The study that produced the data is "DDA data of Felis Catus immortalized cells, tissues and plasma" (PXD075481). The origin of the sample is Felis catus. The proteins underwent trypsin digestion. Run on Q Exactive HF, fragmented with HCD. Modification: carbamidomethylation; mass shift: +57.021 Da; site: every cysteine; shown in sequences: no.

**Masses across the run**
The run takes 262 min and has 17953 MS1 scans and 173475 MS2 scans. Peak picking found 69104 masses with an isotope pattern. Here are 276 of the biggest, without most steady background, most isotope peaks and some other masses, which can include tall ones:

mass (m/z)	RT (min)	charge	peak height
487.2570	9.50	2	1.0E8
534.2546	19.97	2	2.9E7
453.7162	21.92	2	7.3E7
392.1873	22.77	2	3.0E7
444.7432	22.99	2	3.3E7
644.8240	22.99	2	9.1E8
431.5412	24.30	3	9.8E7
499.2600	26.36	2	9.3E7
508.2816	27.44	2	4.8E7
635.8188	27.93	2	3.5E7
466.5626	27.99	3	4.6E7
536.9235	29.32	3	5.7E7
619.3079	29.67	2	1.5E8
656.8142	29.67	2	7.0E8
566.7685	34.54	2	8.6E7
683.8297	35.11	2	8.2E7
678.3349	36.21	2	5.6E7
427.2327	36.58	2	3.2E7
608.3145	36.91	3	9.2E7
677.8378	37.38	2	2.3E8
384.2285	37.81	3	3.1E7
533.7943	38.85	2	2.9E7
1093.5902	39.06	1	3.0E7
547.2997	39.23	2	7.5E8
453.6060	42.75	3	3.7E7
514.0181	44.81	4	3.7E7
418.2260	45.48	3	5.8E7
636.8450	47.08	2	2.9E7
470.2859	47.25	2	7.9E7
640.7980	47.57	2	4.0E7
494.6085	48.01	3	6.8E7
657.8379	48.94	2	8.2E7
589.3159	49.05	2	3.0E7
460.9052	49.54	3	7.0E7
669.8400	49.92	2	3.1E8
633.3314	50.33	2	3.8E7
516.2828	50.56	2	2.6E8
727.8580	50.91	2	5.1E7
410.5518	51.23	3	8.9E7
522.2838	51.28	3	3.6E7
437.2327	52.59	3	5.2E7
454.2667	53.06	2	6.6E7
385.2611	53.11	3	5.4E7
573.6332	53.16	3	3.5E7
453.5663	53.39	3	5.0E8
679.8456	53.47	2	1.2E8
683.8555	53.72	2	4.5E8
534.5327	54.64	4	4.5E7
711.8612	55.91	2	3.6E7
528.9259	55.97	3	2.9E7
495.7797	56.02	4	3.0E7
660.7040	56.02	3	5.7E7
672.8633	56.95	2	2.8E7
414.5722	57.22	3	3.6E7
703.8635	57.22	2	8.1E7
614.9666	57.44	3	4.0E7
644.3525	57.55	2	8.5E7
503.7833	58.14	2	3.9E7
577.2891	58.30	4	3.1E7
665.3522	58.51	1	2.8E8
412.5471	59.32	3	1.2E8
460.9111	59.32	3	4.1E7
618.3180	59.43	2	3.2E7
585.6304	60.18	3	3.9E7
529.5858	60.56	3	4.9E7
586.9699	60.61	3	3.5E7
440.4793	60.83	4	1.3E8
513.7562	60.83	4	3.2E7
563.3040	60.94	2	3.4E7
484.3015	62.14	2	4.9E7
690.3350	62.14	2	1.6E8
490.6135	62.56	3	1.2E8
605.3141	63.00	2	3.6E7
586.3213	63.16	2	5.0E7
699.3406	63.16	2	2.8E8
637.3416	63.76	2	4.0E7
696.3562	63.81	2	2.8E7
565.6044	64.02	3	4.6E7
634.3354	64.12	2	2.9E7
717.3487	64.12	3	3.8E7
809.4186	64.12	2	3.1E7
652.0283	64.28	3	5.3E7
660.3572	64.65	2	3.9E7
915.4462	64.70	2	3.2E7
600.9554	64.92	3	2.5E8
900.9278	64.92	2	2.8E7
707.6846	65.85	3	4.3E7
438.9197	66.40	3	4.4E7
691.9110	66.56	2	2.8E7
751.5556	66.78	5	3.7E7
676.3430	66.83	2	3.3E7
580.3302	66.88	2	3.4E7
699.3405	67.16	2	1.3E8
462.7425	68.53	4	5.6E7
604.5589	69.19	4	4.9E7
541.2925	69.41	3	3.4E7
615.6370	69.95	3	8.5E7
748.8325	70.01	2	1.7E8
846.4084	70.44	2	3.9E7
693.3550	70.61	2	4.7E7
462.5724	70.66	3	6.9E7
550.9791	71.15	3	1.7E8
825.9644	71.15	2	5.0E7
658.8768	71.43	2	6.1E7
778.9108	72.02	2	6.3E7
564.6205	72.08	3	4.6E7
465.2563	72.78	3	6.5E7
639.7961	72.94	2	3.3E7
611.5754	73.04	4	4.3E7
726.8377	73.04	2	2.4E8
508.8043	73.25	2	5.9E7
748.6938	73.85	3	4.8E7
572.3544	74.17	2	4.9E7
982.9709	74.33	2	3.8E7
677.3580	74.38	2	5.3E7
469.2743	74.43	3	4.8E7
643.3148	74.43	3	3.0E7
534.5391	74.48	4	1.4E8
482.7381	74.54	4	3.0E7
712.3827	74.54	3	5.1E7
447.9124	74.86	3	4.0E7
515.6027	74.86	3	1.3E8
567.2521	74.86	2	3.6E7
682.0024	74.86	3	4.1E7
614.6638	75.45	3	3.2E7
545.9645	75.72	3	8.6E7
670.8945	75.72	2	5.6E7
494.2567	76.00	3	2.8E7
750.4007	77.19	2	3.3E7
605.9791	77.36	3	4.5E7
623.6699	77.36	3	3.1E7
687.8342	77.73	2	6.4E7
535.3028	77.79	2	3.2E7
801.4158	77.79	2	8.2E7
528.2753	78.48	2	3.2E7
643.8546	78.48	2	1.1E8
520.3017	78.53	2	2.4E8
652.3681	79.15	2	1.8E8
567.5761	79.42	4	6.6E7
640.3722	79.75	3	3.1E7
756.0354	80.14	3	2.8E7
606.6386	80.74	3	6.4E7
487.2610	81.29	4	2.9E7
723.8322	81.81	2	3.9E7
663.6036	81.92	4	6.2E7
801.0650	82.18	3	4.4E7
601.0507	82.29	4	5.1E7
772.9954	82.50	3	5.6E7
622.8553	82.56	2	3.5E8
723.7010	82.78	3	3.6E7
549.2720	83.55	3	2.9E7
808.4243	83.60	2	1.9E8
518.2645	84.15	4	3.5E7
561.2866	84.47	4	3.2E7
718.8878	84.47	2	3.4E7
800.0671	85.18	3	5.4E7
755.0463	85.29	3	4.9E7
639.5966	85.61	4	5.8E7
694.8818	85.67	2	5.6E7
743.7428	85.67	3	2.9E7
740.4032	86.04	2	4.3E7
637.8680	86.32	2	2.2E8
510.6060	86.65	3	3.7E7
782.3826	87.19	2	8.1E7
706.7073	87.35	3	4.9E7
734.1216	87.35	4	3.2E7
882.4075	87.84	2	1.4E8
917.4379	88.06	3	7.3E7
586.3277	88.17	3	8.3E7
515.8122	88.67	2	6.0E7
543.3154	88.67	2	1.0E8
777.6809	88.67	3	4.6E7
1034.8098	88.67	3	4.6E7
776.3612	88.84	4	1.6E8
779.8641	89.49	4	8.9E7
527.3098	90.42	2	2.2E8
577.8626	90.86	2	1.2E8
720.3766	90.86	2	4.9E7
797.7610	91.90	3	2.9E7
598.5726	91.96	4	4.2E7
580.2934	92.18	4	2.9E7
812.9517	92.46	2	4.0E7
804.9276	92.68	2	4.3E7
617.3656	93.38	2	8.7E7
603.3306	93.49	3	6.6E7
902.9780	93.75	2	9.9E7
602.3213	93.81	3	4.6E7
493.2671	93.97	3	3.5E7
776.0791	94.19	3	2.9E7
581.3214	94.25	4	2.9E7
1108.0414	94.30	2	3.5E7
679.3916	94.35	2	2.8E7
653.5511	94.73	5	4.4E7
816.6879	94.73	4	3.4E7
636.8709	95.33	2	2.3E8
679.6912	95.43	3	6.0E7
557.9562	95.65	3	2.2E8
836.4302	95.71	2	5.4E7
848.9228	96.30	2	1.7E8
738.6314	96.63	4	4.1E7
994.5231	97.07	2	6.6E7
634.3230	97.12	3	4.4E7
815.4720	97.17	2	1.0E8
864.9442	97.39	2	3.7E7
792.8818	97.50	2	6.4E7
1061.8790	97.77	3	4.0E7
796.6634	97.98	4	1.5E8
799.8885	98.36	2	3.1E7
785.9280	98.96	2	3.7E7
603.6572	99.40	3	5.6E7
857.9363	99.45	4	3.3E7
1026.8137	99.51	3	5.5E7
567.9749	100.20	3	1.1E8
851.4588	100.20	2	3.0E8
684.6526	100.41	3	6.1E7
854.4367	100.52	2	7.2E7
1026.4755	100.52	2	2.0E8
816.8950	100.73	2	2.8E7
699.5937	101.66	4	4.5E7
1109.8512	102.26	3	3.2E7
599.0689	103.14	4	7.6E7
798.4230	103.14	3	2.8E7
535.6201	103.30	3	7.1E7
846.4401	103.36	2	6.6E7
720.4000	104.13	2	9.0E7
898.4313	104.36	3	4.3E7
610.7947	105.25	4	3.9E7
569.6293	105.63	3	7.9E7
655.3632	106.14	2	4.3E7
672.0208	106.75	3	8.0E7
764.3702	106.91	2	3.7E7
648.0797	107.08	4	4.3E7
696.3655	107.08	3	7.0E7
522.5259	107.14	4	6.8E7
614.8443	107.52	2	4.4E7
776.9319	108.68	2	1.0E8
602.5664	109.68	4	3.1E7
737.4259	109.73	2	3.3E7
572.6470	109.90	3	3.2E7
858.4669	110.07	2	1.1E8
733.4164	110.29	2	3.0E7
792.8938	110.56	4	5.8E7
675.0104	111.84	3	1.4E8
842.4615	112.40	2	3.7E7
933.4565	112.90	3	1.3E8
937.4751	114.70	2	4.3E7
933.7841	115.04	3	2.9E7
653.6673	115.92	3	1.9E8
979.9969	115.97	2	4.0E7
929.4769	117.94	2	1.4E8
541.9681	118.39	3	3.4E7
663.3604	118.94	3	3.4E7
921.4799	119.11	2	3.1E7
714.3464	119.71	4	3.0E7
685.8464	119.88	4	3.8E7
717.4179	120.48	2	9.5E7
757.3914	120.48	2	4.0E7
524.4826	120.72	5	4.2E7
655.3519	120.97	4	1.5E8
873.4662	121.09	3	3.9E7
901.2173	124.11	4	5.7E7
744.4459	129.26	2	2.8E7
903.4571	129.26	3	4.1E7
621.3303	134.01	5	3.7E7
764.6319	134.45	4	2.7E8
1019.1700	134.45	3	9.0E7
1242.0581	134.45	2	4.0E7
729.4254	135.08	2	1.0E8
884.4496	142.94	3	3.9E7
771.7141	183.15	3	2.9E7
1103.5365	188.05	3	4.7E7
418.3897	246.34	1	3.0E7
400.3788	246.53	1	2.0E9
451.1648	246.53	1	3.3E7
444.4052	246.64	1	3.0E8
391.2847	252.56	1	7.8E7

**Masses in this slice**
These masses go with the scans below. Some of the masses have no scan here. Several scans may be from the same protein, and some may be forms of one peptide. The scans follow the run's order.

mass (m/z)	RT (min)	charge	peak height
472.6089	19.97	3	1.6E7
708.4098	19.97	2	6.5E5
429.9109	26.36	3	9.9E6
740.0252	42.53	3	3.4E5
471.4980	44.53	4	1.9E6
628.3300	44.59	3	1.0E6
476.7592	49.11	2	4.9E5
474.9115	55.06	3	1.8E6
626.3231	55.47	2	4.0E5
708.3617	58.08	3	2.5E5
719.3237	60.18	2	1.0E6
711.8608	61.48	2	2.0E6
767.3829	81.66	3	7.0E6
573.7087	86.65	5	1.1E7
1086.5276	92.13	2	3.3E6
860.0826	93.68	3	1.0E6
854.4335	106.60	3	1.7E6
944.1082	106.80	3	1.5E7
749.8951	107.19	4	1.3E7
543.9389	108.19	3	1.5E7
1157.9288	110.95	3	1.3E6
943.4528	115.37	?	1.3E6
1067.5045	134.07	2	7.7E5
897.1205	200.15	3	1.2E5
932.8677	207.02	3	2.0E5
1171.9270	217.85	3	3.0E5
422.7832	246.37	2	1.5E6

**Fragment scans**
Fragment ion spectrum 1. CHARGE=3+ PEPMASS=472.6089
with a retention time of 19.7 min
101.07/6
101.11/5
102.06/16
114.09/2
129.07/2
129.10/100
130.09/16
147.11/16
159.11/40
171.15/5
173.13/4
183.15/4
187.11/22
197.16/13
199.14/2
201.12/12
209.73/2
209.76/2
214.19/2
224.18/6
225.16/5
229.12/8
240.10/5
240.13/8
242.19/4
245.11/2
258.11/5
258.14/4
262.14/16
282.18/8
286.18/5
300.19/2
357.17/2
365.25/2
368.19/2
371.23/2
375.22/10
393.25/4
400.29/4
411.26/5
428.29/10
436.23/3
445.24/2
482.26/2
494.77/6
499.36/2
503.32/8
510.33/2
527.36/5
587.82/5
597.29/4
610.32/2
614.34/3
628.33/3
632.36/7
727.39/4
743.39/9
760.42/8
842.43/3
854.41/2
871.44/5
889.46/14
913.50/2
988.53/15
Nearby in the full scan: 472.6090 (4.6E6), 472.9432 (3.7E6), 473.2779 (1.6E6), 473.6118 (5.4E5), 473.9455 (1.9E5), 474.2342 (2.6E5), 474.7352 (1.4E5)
Interpreted peaks: 147.11: y1 +K; 262.14: y2 +D; 375.22: y3 +I; 503.32: y4 +K; 632.36: y5 +E; 760.42: y6 +Q; 889.46: y7 +E; 445.24: y7^2+; 988.53: y8 +V; 494.77: y8^2+; 587.82: y10^2+ +SV; 242.19: b2 +KL; 428.29: b4 +SV; 527.36: b5 +V; 913.50: b8 +EQE; 129.10: y1-18; 130.09: y1-17; 245.11: y2-17; 871.44: y7-18; 436.23: y7-18^2+; 224.18: b2-18; 225.16: b2-17; 411.26: b4-17; 510.33: b5-17; 101.11: a1; 214.19: a2; 400.29: a4; 499.36: a5; 282.18: int(LSV-18); 286.18: int(SVV); 300.19: int(LSV); 101.07: immonium Q; 102.06: immonium E
Candidate peptides:
#1 KLSVVEQEKIDK [99%]
Source protein: phosphopyruvate hydratase (ENO1, A0ABI8AHC4)

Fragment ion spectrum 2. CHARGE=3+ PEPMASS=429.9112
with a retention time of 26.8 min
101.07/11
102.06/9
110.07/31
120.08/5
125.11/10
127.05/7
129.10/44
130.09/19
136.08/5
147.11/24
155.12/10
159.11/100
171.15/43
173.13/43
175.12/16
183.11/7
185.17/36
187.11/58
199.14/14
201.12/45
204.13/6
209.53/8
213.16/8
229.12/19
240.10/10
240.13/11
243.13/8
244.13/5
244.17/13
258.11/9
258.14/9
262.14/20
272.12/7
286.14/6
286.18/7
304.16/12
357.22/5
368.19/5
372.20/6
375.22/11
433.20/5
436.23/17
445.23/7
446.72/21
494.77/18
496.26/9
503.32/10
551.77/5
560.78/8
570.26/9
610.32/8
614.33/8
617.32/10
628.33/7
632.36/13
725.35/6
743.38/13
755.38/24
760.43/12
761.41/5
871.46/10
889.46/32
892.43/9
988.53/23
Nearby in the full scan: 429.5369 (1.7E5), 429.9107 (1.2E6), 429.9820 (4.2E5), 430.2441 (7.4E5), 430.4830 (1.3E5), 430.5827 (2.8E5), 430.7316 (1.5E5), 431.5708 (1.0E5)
Compared with scan 1, this peptide measures about 128.09 Da lighter. The peaks in common include that scan's y3, y4, y5, y6, y7, y7^2+, y8 and y8^2+.
Interpreted peaks: 147.11: y1 +K; 262.14: y2 +D; 375.22: y3 +I; 503.32: y4 +K; 632.36: y5 +E; 760.43: y6 +Q; 889.46: y7 +E; 445.23: y7^2+; 988.53: y8 +V; 494.77: y8^2+; 201.12: b2 +LS; 129.10: y1-18; 130.09: y1-17; 244.13: y2-18; 357.22: y3-18; 372.20: y6-17^2+; 871.46: y7-18; 436.23: y7-18^2+; 183.11: b2-18; 173.13: a2; 286.18: int(SVV); 101.07: immonium Q; 102.06: immonium E
Candidate peptides:
#1 LSVVEQEKIDK [99%]
Source protein: phosphopyruvate hydratase (ENO1, A0ABI8AHC4)

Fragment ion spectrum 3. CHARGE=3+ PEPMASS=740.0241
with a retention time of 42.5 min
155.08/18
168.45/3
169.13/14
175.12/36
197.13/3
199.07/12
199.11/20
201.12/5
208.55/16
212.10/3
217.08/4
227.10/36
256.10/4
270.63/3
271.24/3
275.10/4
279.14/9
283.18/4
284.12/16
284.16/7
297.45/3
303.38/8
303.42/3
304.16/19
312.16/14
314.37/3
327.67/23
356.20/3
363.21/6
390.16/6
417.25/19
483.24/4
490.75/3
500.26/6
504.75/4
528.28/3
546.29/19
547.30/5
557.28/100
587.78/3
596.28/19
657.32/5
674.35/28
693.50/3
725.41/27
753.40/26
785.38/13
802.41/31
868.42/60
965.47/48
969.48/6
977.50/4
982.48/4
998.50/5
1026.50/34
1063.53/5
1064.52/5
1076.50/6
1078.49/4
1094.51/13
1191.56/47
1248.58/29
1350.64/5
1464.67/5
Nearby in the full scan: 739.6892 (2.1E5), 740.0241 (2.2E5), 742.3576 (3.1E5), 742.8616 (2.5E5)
Interpreted peaks: 175.12: y1 +R; 304.16: y2 +E; 417.25: y3 +L; 546.29: y4 +E; 674.35: y5 +Q; 802.41: y6 +Q; 965.47: y7 +Y; 483.24: y7^2+; 1094.51: y8 +E; 1191.56: y9 +P; 596.28: y9^2+; 1248.58: y10 +G; 1464.67: y12 +DT; 356.20: b3 +RQA; 500.26: b5 +SG; 557.28: b6 +G; 279.14: b6^2+; 327.67: b7^2+ +P; 753.40: b8 +V; 868.42: b9 +D; 969.48: b10 +T; 1026.50: b11 +G; 528.28: y4-18; 657.32: y5-17; 785.38: y6-17; 1076.50: y8-18; 587.78: y9-17^2+; 270.63: b6-17^2+; 504.75: b11-18^2+; 725.41: a8; 998.50: a11; 155.08: int(GP); 169.13: int(PV-28); 197.13: int(PV); 199.07: int(DT-18); 199.11: int(PE-28); 212.10: int(GGP); 217.08: int(DT); 227.10: int(PE); 284.12: int(GPE); 312.16: int(PVD); 390.16: int(PEY)
Candidate peptides:
#1 RQASGGPVDTGPEYQQELER via the M+1 peak [99%]
Source protein: ATP synthase peripheral stalk subunit F6, mitochondrial (ATP5PF, A0ABI7YEX0)

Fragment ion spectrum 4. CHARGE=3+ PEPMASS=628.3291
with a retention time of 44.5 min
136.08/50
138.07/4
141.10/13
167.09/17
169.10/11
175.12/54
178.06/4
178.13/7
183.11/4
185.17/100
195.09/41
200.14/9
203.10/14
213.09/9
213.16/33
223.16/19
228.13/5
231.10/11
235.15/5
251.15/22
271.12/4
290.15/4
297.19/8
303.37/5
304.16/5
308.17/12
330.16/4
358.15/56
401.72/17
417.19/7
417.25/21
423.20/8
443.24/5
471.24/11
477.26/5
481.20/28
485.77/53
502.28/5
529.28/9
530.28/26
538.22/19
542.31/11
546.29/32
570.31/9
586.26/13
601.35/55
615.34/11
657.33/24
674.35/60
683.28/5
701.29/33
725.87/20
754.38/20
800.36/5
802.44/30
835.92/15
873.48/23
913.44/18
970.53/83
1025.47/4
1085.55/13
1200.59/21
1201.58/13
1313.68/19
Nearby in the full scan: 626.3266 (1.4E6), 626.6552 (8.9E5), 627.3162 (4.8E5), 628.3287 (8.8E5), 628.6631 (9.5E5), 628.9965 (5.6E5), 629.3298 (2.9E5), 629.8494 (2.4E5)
Interpreted peaks: 175.12: y1 +R; 304.16: y2 +E; 417.25: y3 +I; 546.29: y4 +E; 674.35: y5 +Q; 802.44: y6 +K; 401.72: y6^2+; 873.48: y7 +A; 970.53: y8 +P; 485.77: y8^2+; 1085.55: y9 +D; 1200.59: y10 +D; 1313.68: y11 +L; 725.87: y12^2+ +H; 754.38: y13^2+ +G; 835.92: y14^2+ +Y; 213.16: b2 +IV; 570.31: b5 +YGH; 913.44: b8 +LDD; 477.26: y8-17^2+; 185.17: a2; 542.31: a5; 141.10: int(PA-28); 167.09: int(GH-28); 169.10: int(PA); 195.09: int(GH); 200.14: int(AK); 213.09: int(DP); 223.16: int(HL-28); 251.15: int(HL); 297.19: int(PAK); 308.17: int(GHL); 358.15: int(YGH); 423.20: int(GHLD); 471.24: int(YGHL); 481.20: int(HLDD); 136.08: immonium Y
Candidate peptides:
#1 IVYGHLDDPAKQEIER [99%]
Source protein: Aconitate hydratase, mitochondrial (ACO2, A0ABI8ADN6)

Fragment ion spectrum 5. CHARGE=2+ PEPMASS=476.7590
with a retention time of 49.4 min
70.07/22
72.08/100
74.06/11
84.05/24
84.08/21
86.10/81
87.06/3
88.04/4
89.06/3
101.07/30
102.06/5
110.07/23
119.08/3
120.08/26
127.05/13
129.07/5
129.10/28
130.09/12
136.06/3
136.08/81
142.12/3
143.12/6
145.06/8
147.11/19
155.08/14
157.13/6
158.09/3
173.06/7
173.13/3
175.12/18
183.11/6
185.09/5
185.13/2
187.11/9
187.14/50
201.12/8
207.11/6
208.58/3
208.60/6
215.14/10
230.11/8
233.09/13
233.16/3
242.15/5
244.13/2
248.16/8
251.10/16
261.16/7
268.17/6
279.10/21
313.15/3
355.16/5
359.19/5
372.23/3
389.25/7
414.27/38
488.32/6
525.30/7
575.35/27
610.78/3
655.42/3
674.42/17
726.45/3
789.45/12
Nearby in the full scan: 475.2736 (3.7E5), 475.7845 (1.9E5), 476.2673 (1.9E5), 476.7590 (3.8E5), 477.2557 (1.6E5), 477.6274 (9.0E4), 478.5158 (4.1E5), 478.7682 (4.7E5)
Interpreted peaks: 175.12: y1 +R; 389.25: y3 +TL; 488.32: y4 +V; 575.35: y5 +S; 674.42: y6 +V; 789.45: y7 +D; 279.10: b2 +YD; 158.09: y1-17; 372.23: y3-17; 251.10: a2; 173.13: int(VT-28); 183.11: int(VT-18); 187.11: int(VS); 187.14: int(TL-28); 201.12: int(VT); 215.14: int(TL); 72.08: immonium V; 74.06: immonium T; 86.10: immonium L/I; 88.04: immonium D; 136.08: immonium Y
Candidate peptides:
#1 YDVSVTLR [99%]
Source protein: Ig-like domain-containing protein (SCN2B, A0ABI8A640)

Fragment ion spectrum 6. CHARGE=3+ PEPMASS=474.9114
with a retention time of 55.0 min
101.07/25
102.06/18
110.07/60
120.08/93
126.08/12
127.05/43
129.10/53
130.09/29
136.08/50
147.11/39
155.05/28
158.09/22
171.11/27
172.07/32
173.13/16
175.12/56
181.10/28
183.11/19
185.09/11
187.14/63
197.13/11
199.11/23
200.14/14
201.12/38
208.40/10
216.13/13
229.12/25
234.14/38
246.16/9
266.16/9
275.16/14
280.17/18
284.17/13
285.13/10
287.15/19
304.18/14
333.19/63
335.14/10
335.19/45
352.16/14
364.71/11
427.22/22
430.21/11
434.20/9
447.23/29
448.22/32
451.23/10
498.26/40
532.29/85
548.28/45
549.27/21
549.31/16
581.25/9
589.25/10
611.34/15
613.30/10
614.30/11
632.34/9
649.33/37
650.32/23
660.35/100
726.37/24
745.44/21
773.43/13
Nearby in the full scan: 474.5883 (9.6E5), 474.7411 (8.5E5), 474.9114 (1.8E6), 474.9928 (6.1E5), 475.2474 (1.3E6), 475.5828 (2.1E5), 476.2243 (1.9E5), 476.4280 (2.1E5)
Interpreted peaks: 147.11: y1 +K; 234.14: y2 +S; 335.19: y3 +T; 498.26: y4 +Y; 611.34: y5 +L; 726.37: y6 +D; 172.07: b2 +GN; 129.10: y1-18; 130.09: y1-17; 216.13: y2-18; 155.05: b2-17; 352.16: b4-18; 451.23: b5-18; 581.25: b6-17; 427.22: int(PTVE); 102.06: immonium E; 136.08: immonium Y
Candidate peptides:
#1 GNPTVEVDLYTSK [99%]
Source protein: phosphopyruvate hydratase (ENO1, A0ABI8AHC4)

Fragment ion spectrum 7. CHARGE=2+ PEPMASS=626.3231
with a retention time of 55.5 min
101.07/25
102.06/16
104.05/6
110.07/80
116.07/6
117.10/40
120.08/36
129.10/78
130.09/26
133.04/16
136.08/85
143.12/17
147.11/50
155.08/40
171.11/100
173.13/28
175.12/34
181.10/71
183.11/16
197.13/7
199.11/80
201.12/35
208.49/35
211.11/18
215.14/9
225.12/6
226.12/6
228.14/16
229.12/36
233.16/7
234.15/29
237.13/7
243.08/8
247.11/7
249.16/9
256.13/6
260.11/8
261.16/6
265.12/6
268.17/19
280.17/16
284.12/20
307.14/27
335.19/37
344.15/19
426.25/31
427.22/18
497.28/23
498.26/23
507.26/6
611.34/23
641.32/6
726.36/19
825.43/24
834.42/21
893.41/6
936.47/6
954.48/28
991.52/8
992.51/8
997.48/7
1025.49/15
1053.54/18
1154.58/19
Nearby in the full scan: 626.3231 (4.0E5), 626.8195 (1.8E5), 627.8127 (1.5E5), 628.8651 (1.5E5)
Relative to scan 6, this peptide measures about 171.08 Da lighter. Shared peaks include that scan's y1, y2, y3, y4, y5 and y6.
Interpreted peaks: 147.11: y1 +K; 234.15: y2 +S; 335.19: y3 +T; 498.26: y4 +Y; 611.34: y5 +L; 726.36: y6 +D; 825.43: y7 +V; 954.48: y8 +E; 1053.54: y9 +V; 1154.58: y10 +T; 199.11: b2 +PT; 427.22: b4 +VE; 641.32: b6 +VD; 129.10: y1-18; 130.09: y1-17; 936.47: y8-18; 181.10: b2-18; 280.17: b3-18; 171.11: a2; 173.13: int(TV-28); 183.11: int(TV-18); 201.12: int(TV); 211.11: int(VE-18); 229.12: int(VE); 247.11: int(YT-18); 265.12: int(YT); 344.15: int(EVD); 102.06: immonium E; 136.08: immonium Y
Candidate peptides:
#1 PTVEVDLYTSK [99%]
Source protein: phosphopyruvate hydratase (ENO1, A0ABI8AHC4)

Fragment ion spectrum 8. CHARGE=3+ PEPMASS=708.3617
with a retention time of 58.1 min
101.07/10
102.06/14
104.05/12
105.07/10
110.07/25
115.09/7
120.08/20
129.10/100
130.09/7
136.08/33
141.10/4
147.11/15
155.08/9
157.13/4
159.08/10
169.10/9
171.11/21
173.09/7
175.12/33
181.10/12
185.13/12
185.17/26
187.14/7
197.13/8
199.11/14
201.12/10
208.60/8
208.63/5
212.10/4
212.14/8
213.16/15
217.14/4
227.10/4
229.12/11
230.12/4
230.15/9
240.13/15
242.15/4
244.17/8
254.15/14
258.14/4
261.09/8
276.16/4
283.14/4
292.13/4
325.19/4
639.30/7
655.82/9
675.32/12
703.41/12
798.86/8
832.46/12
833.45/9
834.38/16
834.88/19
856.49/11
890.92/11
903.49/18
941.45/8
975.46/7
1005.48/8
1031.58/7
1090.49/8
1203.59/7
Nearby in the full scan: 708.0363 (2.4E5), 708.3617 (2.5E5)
Interpreted peaks: 175.12: y1 +R; 276.16: y2 +T; 639.30: y5 +EAY; 655.82: y11^2+; 798.86: y14^2+ +NGD; 834.38: y15^2+ +A; 890.92: y16^2+ +L; 941.45: y17^2+ +T; 1005.48: y19^2+ +GA; 171.11: b2 +LG; 242.15: b3 +A; 325.19: b4-18; 212.10: int(GAT-18); 230.12: int(GAT); 102.06: immonium E; 136.08: immonium Y; 834.88: y15^2+ iso1
Candidate peptides:
#1 LGATLANGDRSEEAVEAYTR [99%]
Source protein: Peroxisomal biogenesis factor 5 like (PEX5L, A0ABI7YIV9)
Probably co-isolated: ASTKVEVDMEKAESLQVTR (3+), giving 159.08: b2; 703.41: y6; 832.46: y7; 903.49: y8; 1031.58: y9

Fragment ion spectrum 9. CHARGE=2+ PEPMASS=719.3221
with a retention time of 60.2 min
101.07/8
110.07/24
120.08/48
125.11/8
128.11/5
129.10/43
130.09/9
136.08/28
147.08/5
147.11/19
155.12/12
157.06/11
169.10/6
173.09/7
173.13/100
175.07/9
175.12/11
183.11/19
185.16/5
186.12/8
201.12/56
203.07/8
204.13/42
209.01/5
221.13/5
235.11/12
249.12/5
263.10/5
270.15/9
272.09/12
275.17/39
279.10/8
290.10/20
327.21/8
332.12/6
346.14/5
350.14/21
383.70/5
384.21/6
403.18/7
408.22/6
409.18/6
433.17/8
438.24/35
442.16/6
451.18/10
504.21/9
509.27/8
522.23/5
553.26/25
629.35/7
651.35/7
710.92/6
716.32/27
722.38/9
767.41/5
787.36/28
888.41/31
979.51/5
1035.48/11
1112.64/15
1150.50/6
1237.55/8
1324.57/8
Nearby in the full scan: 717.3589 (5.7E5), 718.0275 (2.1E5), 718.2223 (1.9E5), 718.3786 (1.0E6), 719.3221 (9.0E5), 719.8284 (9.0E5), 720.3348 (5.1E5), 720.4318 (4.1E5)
Interpreted peaks: 147.11: y1 +K; 204.13: y2 +G; 275.17: y3 +A; 438.24: y4 +Y; 553.26: y5 +D; 716.32: y6 +Y; 787.36: y7 +A; 888.41: y8 +T; 1035.48: y9 +F; 1150.50: y10 +D; 1237.55: y11 +S; 1324.57: y12 +S; 201.12: b2 +LS; 403.18: b4 +SD; 129.10: y1-18; 130.09: y1-17; 186.12: y2-18; 183.11: b2-18; 270.15: b3-18; 173.13: a2; 147.08: int(SS-28); 157.06: int(SS-18); 173.09: int(TA); 175.07: int(SS); 203.07: int(SD); 221.13: int(FT-28); 235.11: int(AY); 249.12: int(FT); 263.10: int(DF); 272.09: int(SSD-18); 279.10: int(YD); 290.10: int(SSD); 350.14: int(SDF); 442.16: int(YDY); 451.18: int(SDFT); 120.08: immonium F; 136.08: immonium Y
Candidate peptides:
#1 LSSDFTAYDYAGK [99%]
Source protein: Cytochrome c oxidase subunit 7A2 like (COX7A2L, A0ABI7Z4C6)
Probably co-isolated: TVEGAGSIAAATGFGK (2+), giving 408.22: y4; 509.27: y5; 651.35: y7; 722.38: y8

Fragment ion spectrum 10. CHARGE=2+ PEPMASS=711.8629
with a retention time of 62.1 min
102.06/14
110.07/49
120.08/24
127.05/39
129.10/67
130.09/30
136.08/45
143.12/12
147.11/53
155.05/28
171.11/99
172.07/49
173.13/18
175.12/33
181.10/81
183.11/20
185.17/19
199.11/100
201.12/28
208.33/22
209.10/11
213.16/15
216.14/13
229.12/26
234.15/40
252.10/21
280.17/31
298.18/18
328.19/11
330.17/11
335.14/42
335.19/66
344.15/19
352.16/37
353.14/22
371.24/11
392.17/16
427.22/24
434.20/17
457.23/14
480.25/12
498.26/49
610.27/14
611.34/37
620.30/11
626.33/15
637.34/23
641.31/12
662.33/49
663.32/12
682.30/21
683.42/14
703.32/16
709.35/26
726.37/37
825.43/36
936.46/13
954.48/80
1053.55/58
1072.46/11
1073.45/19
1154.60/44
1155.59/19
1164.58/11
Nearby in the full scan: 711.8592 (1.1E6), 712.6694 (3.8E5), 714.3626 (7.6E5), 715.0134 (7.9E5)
Same neutral mass as scan 6, at another charge, but 7 min later. The peaks in common include scan 6's b2, y1, y2, y3, y4, y5 and y6.
Interpreted peaks: 147.11: y1 +K; 234.15: y2 +S; 335.19: y3 +T; 498.26: y4 +Y; 611.34: y5 +L; 726.37: y6 +D; 825.43: y7 +V; 954.48: y8 +E; 1053.55: y9 +V; 1154.60: y10 +T; 626.33: y11^2+ +P; 172.07: b2 +GN; 129.10: y1-18; 130.09: y1-17; 216.14: y2-18; 480.25: y4-18; 709.35: y6-17; 936.46: y8-18; 155.05: b2-17; 252.10: b3-17; 352.16: b4-18; 353.14: b4-17; 171.11: int(PT-28); 173.13: int(TV-28); 181.10: int(PT-18); 183.11: int(TV-18); 199.11: int(PT); 201.12: int(TV); 229.12: int(VE); 280.17: int(PTV-18); 298.18: int(PTV); 328.19: int(VEV); 330.17: int(TVE); 344.15: int(EVD); 427.22: int(PTVE); 641.31: int(PTVEVD); 102.06: immonium E; 136.08: immonium Y
Candidate peptides:
#1 GNPTVEVDLYTSK [99%]
Source protein: phosphopyruvate hydratase (ENO1, A0ABI8AHC4)

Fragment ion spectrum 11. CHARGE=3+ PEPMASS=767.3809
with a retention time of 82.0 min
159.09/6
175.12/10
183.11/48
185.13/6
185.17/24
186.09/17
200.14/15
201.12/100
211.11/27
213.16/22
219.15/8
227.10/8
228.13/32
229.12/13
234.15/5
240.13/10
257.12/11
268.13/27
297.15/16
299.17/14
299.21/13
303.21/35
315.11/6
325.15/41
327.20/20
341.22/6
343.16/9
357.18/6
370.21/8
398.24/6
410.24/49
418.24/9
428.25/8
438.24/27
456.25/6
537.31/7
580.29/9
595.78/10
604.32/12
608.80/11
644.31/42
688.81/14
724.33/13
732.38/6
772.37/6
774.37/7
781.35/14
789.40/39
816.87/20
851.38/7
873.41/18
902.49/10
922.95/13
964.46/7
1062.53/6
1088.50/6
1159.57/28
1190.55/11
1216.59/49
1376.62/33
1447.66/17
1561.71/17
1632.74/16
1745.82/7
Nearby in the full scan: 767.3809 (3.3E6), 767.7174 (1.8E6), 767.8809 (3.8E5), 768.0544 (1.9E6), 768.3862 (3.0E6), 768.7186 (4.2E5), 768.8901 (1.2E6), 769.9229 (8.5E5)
Interpreted peaks: 303.21: y2 +RK; 418.24: y3 +D; 604.32: y4 +W; 732.38: y5 +Q; 789.40: y6 +G; 902.49: y7 +I; 1062.53: y8 +C; 1159.57: y9 +P; 580.29: y9^2+; 1216.59: y10 +G; 608.80: y10^2+; 1376.62: y11 +C; 688.81: y11^2+; 1447.66: y12 +A; 724.33: y12^2+; 1561.71: y13 +N; 781.35: y13^2+; 1632.74: y14 +A; 816.87: y14^2+; 1745.82: y15 +L; 873.41: y15^2+; 922.95: y16^2+ +V; 229.12: b2 +EV; 343.16: b4 +GG; 456.25: b5 +I; 772.37: y6-17; 211.11: b2-18; 268.13: b3-18; 325.15: b4-18; 438.24: b5-18; 537.31: b6-18; 201.12: a2; 428.25: a5; 185.13: int(LA); 185.17: int(IV-28); 186.09: int(AN); 213.16: int(IV); 228.13: int(GGI); 257.12: int(ANA); 299.17: int(LAN); 315.11: int(CGP); 327.20: int(VGGI); 370.21: int(LANA); 398.24: int(VLAN); 159.09: immonium W
Candidate peptides:
#1 EVGGIVLANACGPCIGQWDRK [99%]
Source protein: Aconitate hydratase, mitochondrial (ACO2, A0ABI8ADN6)

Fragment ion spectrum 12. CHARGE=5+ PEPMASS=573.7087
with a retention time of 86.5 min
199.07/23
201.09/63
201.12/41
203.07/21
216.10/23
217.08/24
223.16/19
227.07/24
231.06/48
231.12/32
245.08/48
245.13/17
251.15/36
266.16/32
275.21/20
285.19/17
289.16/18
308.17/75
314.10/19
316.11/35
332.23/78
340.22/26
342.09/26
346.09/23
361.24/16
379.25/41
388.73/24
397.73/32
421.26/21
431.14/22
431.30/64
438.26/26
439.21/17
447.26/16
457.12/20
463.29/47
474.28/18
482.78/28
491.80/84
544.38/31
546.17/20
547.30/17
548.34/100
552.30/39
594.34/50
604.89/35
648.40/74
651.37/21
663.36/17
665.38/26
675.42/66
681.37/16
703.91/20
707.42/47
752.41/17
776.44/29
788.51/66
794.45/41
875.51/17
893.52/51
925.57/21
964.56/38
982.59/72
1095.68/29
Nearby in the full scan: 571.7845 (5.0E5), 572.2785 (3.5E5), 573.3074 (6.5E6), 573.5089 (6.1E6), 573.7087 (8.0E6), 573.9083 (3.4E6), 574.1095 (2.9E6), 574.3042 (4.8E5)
Interpreted peaks: 275.21: y2 +KK; 332.23: y3 +G; 431.30: y4 +V; 544.38: y5 +I; 266.16: b2 +KH; 379.25: b3 +I; 594.34: b5 +SQ; 707.42: b6 +I; 794.45: b7 +S; 397.73: b7^2+; 893.52: b8 +V; 447.26: b8^2+; 964.56: b9 +A; 482.78: b9^2+; 547.30: b10^2+ +E; 361.24: b3-18; 289.16: b5-17^2+; 776.44: b7-18; 388.73: b7-18^2+; 875.51: b8-18; 438.26: b8-18^2+; 285.19: int(VGK); 308.17: int(LGH); 316.11: int(AED); 346.09: int(DDD); 421.26: int(LLGH); 431.14: int(AEDD)
Candidate peptides:
#1 KHISQISVAEDDDESLLGHVM(ox)IVGKK [70%]
#2 KHISQISVAEDDDESLLGH(ox)VMIVGKK [15%]
Source protein: a variant or close relative of Histidine triad nucleotide binding protein 1 (HINT1, A0ABI7YBX7)

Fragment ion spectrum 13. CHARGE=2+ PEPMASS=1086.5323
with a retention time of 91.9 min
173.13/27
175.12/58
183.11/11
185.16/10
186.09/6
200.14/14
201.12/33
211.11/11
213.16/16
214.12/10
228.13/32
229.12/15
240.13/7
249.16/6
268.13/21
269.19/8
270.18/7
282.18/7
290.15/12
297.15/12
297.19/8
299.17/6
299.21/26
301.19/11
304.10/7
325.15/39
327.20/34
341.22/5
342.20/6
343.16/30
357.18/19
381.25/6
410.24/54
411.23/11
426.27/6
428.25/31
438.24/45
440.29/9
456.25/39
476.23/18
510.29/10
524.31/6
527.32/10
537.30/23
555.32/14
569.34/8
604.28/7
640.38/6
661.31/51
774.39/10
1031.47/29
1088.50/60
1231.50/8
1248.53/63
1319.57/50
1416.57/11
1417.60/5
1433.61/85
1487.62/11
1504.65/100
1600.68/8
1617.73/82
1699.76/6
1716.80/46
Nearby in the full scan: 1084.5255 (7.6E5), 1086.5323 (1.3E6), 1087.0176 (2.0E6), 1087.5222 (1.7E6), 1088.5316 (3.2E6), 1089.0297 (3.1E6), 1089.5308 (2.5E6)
Relative to scan 11, the neutral mass is about 128.07 Da lighter. The peaks in common include scan 11's b2, b4 and b5. Moved by the same mass: that scan's y9 to 1031.47 (y8 here), y10 to 1088.50 (y9 here), y11 to 1248.53 (y10 here), y12 to 1319.57 (y11 here), y13 to 1433.61 (y12 here).
Interpreted peaks: 175.12: y1 +R; 290.15: y2 +D; 476.23: y3 +W; 604.28: y4 +Q; 661.31: y5 +G; 774.39: y6 +I; 1031.47: y8 +PC; 1088.50: y9 +G; 1248.53: y10 +C; 1319.57: y11 +A; 1433.61: y12 +N; 1504.65: y13 +A; 1617.73: y14 +L; 1716.80: y15 +V; 229.12: b2 +EV; 343.16: b4 +GG; 456.25: b5 +I; 555.32: b6 +V; 1231.50: y10-17; 1416.57: y12-17; 1487.62: y13-17; 1699.76: y15-17; 211.11: b2-18; 268.13: b3-18; 325.15: b4-18; 438.24: b5-18; 537.30: b6-18; 201.12: a2; 428.25: a5; 527.32: a6; 185.16: int(IV-28); 186.09: int(AN); 213.16: int(IV); 214.12: int(VGG); 228.13: int(GGI); 270.18: int(GIV); 299.17: int(LAN); 327.20: int(VGGI)
Candidate peptides:
#1 EVGGIVLANACGPCIGQWDR [99%]
Source protein: Aconitate hydratase, mitochondrial (ACO2, A0ABI8ADN6)

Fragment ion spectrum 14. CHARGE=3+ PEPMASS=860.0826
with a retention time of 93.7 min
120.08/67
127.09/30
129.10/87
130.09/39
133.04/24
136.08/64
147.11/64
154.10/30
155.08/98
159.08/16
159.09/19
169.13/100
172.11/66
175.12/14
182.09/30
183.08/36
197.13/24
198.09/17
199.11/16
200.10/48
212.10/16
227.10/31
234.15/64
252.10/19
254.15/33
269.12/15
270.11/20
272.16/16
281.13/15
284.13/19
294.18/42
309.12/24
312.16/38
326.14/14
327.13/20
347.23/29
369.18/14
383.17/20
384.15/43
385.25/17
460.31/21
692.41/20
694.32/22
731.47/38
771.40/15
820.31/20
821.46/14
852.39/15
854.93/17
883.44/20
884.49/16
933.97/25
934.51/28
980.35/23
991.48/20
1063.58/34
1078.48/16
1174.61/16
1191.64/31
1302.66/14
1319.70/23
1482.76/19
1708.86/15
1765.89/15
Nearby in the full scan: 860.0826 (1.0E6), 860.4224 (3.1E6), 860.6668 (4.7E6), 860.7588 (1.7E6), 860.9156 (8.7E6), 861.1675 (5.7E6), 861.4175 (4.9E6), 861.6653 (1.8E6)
Interpreted peaks: 147.11: y1 +K; 294.18: y2 +F; 692.41: y5 +REL; 821.46: y6 +E; 1063.58: y8 +EL; 1191.64: y9 +Q; 1319.70: y10 +Q; 1482.76: y11 +Y; 1708.86: y13 +PE; 854.93: y13^2+; 1765.89: y14 +G; 883.44: y14^2+; 933.97: y15^2+ +T; 991.48: y16^2+ +D; 200.10: b2 +QA; 129.10: y1-18; 130.09: y1-17; 1174.61: y9-17; 1302.66: y10-17; 182.09: b2-18; 183.08: b2-17; 269.12: b3-18; 270.11: b3-17; 326.14: b4-18; 327.13: b4-17; 383.17: b5-18; 384.15: b5-17; 694.32: b8-18; 852.39: b10-18; 1078.48: b12-18; 172.11: a2; 127.09: int(GP-28); 155.08: int(GP); 159.08: int(AS); 169.13: int(PV-28); 197.13: int(PV); 199.11: int(PE-28); 212.10: int(GGP); 227.10: int(PE); 254.15: int(GPV); 284.13: int(GPE); 312.16: int(PVD); 369.18: int(GPVD); 120.08: immonium F; 136.08: immonium Y
Candidate peptides:
#1 QASGGPVDTGPEYQQELERELFK [99%]
Source protein: ATP synthase peripheral stalk subunit F6, mitochondrial (ATP5PF, A0ABI7YEX0)

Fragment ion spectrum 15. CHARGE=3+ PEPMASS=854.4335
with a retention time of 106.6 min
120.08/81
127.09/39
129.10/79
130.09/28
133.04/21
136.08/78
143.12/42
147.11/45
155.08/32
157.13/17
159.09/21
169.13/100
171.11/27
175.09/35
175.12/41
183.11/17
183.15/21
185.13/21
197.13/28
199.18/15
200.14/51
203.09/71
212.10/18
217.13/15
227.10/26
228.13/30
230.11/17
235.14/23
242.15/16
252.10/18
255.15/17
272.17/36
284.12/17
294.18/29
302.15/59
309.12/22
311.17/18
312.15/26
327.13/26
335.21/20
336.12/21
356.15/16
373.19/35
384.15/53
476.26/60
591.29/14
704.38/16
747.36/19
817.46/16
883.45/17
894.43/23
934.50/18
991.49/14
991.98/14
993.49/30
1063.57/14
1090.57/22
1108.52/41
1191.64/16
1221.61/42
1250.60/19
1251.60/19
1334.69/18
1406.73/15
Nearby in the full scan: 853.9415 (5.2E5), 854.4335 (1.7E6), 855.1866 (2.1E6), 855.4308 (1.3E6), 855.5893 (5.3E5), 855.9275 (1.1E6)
Relative to scan 14, this peptide measures about 16.95 Da lighter. The peaks in common include that scan's y1, y2, y9, y14^2+ and y16^2+.
Interpreted peaks: 147.11: y1 +K; 294.18: y2 +F; 1191.64: y9; 883.45: y14^2+; 991.49: y16^2+ +DT; 327.13: b4; 384.15: b5 +G; 129.10: y1-18; 130.09: y1-17; 252.10: b3-18; 309.12: b4-18; 155.08: a2; 356.15: a5; 212.10: int(GGP); 284.12: int(GPE); 311.17: int(GGPV); 312.15: int(PVD); 120.08: immonium F; 136.08: immonium Y
Candidate peptides:
#1 (pyro)-QASGGPVDTGPEYQQELERELFK [90%]
Source protein: ATP synthase peripheral stalk subunit F6, mitochondrial (ATP5PF, A0ABI7YEX0)
Probably co-isolated: NLTQCSWLLDGFPR (2+), giving 175.12: y1; 228.13: b2; 272.17: y2; 476.26: y4; 591.29: y5; 704.38: y6; 817.46: y7; 1090.57: y9; 1250.60: y10

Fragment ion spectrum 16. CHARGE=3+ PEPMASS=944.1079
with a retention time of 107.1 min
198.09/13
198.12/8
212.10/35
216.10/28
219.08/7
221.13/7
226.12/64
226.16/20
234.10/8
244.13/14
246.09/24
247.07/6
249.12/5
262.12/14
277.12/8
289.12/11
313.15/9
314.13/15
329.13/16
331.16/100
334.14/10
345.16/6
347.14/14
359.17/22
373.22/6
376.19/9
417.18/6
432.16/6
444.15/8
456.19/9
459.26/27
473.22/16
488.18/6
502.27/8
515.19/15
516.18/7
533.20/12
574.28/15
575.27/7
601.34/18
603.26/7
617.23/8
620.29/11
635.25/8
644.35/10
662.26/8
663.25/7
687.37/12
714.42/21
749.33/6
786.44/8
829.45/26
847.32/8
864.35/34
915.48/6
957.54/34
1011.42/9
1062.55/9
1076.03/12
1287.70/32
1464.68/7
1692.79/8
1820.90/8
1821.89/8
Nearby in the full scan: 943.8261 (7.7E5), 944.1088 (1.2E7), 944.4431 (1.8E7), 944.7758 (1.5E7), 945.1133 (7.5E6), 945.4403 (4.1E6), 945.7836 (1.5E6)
Interpreted peaks: 331.16: y3 +PQS; 459.26: y4 +K; 574.28: y5 +D; 687.37: y6 +I; 786.44: y7 +V; 915.48: y8 +E; 1062.55: y9 +F; 1287.70: y11 +PK; 644.35: y11^2+; 1076.03: y18^2+; 432.16: b4; 533.20: b5 +T; 216.10: y2-18; 313.15: y3-18; 314.13: y3-17; 221.13: y4-18^2+; 515.19: b5-18; 662.26: b6-18; 663.25: b6-17; 329.13: int(MNT-18); 347.14: int(MNT); 359.17: int(FPN); 373.22: int(PKF); 473.22: int(PNFN); 502.27: int(PKFE); 601.34: int(PKFEV); 620.29: int(PNFNF); 714.42: int(PKFEVI); 749.33: int(PNFNFE)
Candidate peptides:
#1 ADMNTFPNFNFEDPKFEVIDKPQS [99%]
Source protein: ATP synthase peripheral stalk subunit F6, mitochondrial (ATP5PF, A0ABI7YEX0)

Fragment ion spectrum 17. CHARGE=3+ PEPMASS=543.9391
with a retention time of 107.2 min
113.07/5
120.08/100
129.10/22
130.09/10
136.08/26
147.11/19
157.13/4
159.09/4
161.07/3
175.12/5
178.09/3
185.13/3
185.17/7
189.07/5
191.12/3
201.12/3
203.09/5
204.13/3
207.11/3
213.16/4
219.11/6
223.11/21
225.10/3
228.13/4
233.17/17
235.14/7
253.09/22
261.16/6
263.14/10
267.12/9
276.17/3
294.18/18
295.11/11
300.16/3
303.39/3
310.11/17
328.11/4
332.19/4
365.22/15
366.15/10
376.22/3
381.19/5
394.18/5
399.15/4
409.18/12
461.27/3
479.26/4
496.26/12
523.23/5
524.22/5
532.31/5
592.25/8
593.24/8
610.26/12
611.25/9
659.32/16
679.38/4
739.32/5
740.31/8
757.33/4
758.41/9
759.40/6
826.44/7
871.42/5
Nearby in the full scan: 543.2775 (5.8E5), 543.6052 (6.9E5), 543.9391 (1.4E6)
Interpreted peaks: 147.11: y1 +K; 204.13: y2 +G; 461.27: y5 +GSL; 532.31: y6 +A; 189.07: b2 +GM; 129.10: y1-18; 130.09: y1-17; 161.07: a2
Candidate peptides:
#1 GMVPDDAVEALAGSLGK [90%]
Source protein: Calpastatin (CAST, A0ABI7WUM1)

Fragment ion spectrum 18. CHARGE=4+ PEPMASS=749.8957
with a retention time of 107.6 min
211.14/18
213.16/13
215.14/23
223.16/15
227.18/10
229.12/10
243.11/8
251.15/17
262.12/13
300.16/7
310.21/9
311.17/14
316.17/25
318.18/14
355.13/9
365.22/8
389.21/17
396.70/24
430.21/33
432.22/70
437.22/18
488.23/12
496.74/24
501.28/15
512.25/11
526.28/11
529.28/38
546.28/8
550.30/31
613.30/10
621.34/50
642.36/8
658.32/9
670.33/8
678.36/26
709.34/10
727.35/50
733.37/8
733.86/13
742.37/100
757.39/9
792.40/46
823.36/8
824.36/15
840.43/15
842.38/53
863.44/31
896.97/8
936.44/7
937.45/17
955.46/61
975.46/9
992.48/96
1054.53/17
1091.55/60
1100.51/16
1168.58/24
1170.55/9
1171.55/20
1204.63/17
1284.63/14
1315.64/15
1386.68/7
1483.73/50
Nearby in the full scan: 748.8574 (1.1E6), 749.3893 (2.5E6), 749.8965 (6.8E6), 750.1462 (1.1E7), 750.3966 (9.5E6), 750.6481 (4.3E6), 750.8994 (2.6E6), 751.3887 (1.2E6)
Interpreted peaks: 318.18: y3 +GNK; 389.21: y4 +A; 526.28: y5 +H; 613.30: y6 +S; 670.33: y7 +G; 727.35: y8 +G; 842.38: y9 +N(deam); 955.46: y10 +I; 1054.53: y11 +V; 1168.58: y12 +N; 1315.64: y13 +F; 658.32: y13^2+; 1386.68: y14 +A; 1483.73: y15 +P; 742.37: y15^2+; 840.43: y17^2+ +PV; 896.97: y18^2+ +L; 251.15: b2 +HI; 437.22: b4 +AD; 550.30: b5 +L; 621.34: b6 +A; 311.17: b6^2+; 678.36: b7 +G; 792.40: b8 +N; 396.70: b8^2+; 863.44: b9 +A; 432.22: b9^2+; 992.48: b10 +E; 496.74: b10^2+; 1091.55: b11 +V; 546.28: b11^2+; 1204.63: b12 +I; 709.34: y8-18; 824.36: y9-18; 937.45: y10-18; 733.37: y15-18^2+; 733.86: y15-17^2+; 975.46: b10-17; 488.23: b10-17^2+; 223.16: a2; 211.14: int(LP); 213.16: int(VI); 227.18: int(IL); 229.12: int(DL); 243.11: int(AGN); 262.12: int(FN); 300.16: int(IAD); 310.21: int(LPV); 316.17: int(PAF); 430.21: int(PAFN); 529.28: int(PAFNV); 642.36: int(PAFNVI)
Candidate peptides:
#1 HIADLAGNAEVILPVPAFNVIN(deam)GGSHAGNK [99%]
Source protein: phosphopyruvate hydratase (ENO1, A0ABI8AHC4)

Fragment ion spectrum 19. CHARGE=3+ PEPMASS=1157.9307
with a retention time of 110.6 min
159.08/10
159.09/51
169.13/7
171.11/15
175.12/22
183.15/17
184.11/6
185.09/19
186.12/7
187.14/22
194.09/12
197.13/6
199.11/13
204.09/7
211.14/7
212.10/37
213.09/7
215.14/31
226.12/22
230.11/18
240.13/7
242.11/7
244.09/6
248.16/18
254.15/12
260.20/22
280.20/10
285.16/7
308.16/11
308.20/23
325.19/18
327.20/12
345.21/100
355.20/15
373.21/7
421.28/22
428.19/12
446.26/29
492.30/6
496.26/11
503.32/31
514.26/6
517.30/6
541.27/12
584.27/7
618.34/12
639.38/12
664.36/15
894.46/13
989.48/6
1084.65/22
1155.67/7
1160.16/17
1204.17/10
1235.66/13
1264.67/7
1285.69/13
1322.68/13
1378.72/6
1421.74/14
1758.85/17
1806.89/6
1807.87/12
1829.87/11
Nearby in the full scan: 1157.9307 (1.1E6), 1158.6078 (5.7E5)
Interpreted peaks: 248.16: y2 +TK; 345.21: y3 +P; 446.26: y4 +T; 517.30: y5 +A; 664.36: y6 +F; 1084.65: y10; 1155.67: y11 +A; 1160.16: y22^2+; 1421.74: y27^2+; 215.14: b2 +LT; 373.21: b4 +GT; 327.20: y3-18; 197.13: b2-18; 254.15: b3-18; 355.20: b4-18; 541.27: b5-18; 187.14: a2; 159.08: int(TG); 171.11: int(GL); 183.15: int(PI-28); 185.09: int(SP); 199.11: int(TP); 211.14: int(PI); 226.12: int(PQ); 308.20: int(PPI); 421.28: int(PPII); 159.09: immonium W
Candidate peptides:
#1 LTGTWASDAYSPQGLRPVVSTEAPPIIFATPTK [90%]
Source protein: Cytochrome c oxidase subunit 7A2 like (COX7A2L, A0ABI7Z4C6)

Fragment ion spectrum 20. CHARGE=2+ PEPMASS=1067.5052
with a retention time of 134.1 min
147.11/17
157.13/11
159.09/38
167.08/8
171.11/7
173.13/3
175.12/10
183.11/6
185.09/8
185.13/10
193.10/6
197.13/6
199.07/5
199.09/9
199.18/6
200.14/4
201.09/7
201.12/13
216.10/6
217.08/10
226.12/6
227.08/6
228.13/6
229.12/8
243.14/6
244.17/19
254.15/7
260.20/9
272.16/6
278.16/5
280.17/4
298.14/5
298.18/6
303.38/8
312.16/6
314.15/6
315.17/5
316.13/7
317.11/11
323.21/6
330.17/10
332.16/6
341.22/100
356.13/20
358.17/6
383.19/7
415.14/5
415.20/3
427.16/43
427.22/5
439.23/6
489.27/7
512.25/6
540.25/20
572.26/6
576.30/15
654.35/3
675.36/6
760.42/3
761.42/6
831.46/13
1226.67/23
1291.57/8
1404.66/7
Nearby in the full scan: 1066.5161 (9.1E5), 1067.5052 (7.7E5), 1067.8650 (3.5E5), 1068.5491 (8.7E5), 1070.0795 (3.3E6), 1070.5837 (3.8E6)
Interpreted peaks: 147.11: y1 +K; 244.17: y2 +P; 341.22: y3 +P; 1291.57: y11; 1404.66: y12 +I; 185.13: b2 +AL; 272.16: b3 +S; 323.21: y3-18; 254.15: b3-18; 383.19: b4-18; 157.13: a2; 312.16: int(LSE-18); 330.17: int(LSE)
Candidate peptides:
#1 ALSESELIDELSEDFDPPK [90%]
Source protein: Calpastatin (CAST, A0ABI7WUM1)

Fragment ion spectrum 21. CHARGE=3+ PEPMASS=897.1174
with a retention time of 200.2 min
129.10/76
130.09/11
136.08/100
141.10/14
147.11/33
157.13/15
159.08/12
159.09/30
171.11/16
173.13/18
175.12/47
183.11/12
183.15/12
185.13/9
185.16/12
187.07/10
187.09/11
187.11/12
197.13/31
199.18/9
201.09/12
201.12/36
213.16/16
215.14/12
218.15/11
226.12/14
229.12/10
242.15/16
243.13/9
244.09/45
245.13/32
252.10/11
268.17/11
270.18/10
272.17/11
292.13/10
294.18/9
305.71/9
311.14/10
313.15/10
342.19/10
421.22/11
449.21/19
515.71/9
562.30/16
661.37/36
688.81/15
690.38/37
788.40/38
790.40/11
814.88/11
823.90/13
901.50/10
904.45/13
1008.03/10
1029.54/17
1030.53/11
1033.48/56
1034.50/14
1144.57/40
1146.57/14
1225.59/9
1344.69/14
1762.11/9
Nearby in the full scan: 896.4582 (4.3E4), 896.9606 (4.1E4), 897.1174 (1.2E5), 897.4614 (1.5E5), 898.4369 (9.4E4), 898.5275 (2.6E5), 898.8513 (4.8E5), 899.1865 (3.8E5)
Interpreted peaks: 175.12: y1 +R; 788.40: y6; 901.50: y7 +I; 1029.54: y8 +Q; 1144.57: y9 +D; 1344.69: y11 +SI; 449.21: b4; 562.30: b5 +L; 661.37: b6 +V; 790.40: b7 +E; 904.45: b8 +N; 1033.48: b9 +E; 1146.57: b10 +I; 421.22: a4
Candidate peptides:
#1 (pyro)-QSLHLVENEIQASIDQIFSHLER [99%]
Source protein: Golgi SNAP receptor complex member 2 (GOSR2, A0ABI7XWC0)

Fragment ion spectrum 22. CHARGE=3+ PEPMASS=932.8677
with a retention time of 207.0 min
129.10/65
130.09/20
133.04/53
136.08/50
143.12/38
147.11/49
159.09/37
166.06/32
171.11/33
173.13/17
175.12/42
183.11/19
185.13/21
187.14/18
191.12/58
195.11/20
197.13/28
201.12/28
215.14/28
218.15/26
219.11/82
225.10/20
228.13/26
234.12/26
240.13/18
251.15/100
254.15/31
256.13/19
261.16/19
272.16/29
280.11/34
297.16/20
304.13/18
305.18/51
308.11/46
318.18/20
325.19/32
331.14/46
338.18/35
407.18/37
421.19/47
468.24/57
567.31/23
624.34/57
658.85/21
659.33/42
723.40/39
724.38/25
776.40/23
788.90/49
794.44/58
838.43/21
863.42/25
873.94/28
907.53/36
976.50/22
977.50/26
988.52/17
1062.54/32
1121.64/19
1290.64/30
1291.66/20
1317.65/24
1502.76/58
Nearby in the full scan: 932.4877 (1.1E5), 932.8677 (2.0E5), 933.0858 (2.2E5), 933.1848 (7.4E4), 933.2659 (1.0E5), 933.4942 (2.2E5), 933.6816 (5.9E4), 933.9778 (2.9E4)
Interpreted peaks: 147.11: y1 +K; 218.15: y2 +A; 305.18: y3 +S; 468.24: y4 +Y; 567.31: y5 +V; 624.34: y6 +G; 723.40: y7 +V; 794.44: y8 +A; 907.53: y9 +L; 1121.64: y11 +TL; 219.11: b2 +AF; 318.18: b3 +V; 1062.54: b9; 838.43: b16^2+; 129.10: y1-18; 130.09: y1-17; 201.12: y2-17; 1317.65: b12-18; 659.33: b12-18^2+; 191.12: a2; 228.13: int(VAG); 254.15: int(VTA-18); 272.16: int(VTA); 136.08: immonium Y; 159.09: immonium W
Candidate peptides:
#1 AFVTDWDKVTATVAGLTLLAVGVYSAK [90%]
Source protein: AAA+ ATPase domain-containing protein (ATAD3A, A0ABI7YH97)

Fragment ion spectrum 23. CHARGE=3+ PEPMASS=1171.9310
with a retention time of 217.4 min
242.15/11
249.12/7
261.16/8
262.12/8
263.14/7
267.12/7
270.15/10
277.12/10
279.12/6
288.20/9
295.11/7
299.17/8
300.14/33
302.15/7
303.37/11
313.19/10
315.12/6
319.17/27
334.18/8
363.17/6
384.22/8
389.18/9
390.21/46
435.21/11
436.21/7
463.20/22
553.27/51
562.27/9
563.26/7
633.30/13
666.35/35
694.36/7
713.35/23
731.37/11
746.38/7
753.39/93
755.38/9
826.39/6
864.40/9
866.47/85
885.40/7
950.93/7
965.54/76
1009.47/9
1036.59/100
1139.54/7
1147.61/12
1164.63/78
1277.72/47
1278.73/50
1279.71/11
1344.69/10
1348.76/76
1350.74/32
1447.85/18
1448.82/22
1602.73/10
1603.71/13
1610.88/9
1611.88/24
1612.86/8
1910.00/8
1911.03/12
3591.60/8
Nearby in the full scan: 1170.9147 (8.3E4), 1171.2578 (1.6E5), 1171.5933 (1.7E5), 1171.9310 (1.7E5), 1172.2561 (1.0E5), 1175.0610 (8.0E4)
Interpreted peaks: no assignments
Candidate peptides: none found

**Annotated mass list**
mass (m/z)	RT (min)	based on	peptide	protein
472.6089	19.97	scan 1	KLSVVEQEKIDK	ENO1
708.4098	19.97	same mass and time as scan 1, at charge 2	KLSVVEQEKIDK	ENO1
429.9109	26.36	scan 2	LSVVEQEKIDK	ENO1
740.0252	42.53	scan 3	RQASGGPVDTGPEYQQELER via the M+1 peak	ATP5PF
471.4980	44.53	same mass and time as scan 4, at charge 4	IVYGHLDDPAKQEIER	ACO2
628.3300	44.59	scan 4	IVYGHLDDPAKQEIER	ACO2
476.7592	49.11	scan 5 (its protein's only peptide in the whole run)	YDVSVTLR	SCN2B (rests on one peptide)
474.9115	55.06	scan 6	GNPTVEVDLYTSK	ENO1
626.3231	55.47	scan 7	PTVEVDLYTSK	ENO1
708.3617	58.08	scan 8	LGATLANGDRSEEAVEAYTR	PEX5L
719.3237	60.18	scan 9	LSSDFTAYDYAGK	COX7A2L
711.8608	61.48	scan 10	GNPTVEVDLYTSK	ENO1
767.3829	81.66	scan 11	EVGGIVLANACGPCIGQWDRK	ACO2
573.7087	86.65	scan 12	KHISQISVAEDDDESLLGHVM(ox)IVGKK (site uncertain)	a variant or close relative of HINT1
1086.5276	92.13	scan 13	EVGGIVLANACGPCIGQWDR	ACO2
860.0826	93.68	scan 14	QASGGPVDTGPEYQQELERELFK	ATP5PF
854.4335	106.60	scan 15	(pyro)-QASGGPVDTGPEYQQELERELFK	ATP5PF
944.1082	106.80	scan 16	ADMNTFPNFNFEDPKFEVIDKPQS	ATP5PF
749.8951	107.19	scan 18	HIADLAGNAEVILPVPAFNVIN(deam)GGSHAGNK	ENO1
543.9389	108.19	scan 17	GMVPDDAVEALAGSLGK	CAST
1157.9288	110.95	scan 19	LTGTWASDAYSPQGLRPVVSTEAPPIIFATPTK	COX7A2L
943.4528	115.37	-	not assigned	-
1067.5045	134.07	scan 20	ALSESELIDELSEDFDPPK	CAST
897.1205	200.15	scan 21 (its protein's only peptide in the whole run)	(pyro)-QSLHLVENEIQASIDQIFSHLER	GOSR2 (rests on one peptide)
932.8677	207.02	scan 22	AFVTDWDKVTATVAGLTLLAVGVYSAK	ATAD3A
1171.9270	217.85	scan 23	not assigned	-
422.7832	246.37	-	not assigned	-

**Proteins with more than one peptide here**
- Scans 1, 2, 6, 7, 10 and 18: 5 peptides of phosphopyruvate hydratase (ENO1, A0ABI8AHC4). These scans cover residues 16-28, 81-92 and 133-162 of its 438 residues.
- Scans 3, 14, 15 and 16: 3 peptides of ATP synthase peripheral stalk subunit F6, mitochondrial (ATP5PF, A0ABI7YEX0). These scans cover residues 67-90 and 98-121 of its 121 residues.
- Scans 4, 11 and 13: 3 peptides of Aconitate hydratase, mitochondrial (ACO2, A0ABI8ADN6). These scans cover residues 76-91 and 445-465 of its 788 residues.
- Scans 9 and 19: 2 peptides of Cytochrome c oxidase subunit 7A2 like (COX7A2L, A0ABI7Z4C6). These scans cover residues 12-57 of its 166 residues.
- Scans 17 and 20: 2 peptides of Calpastatin (CAST, A0ABI7WUM1). These scans cover residues 447-465 and 512-528 of its 799 residues.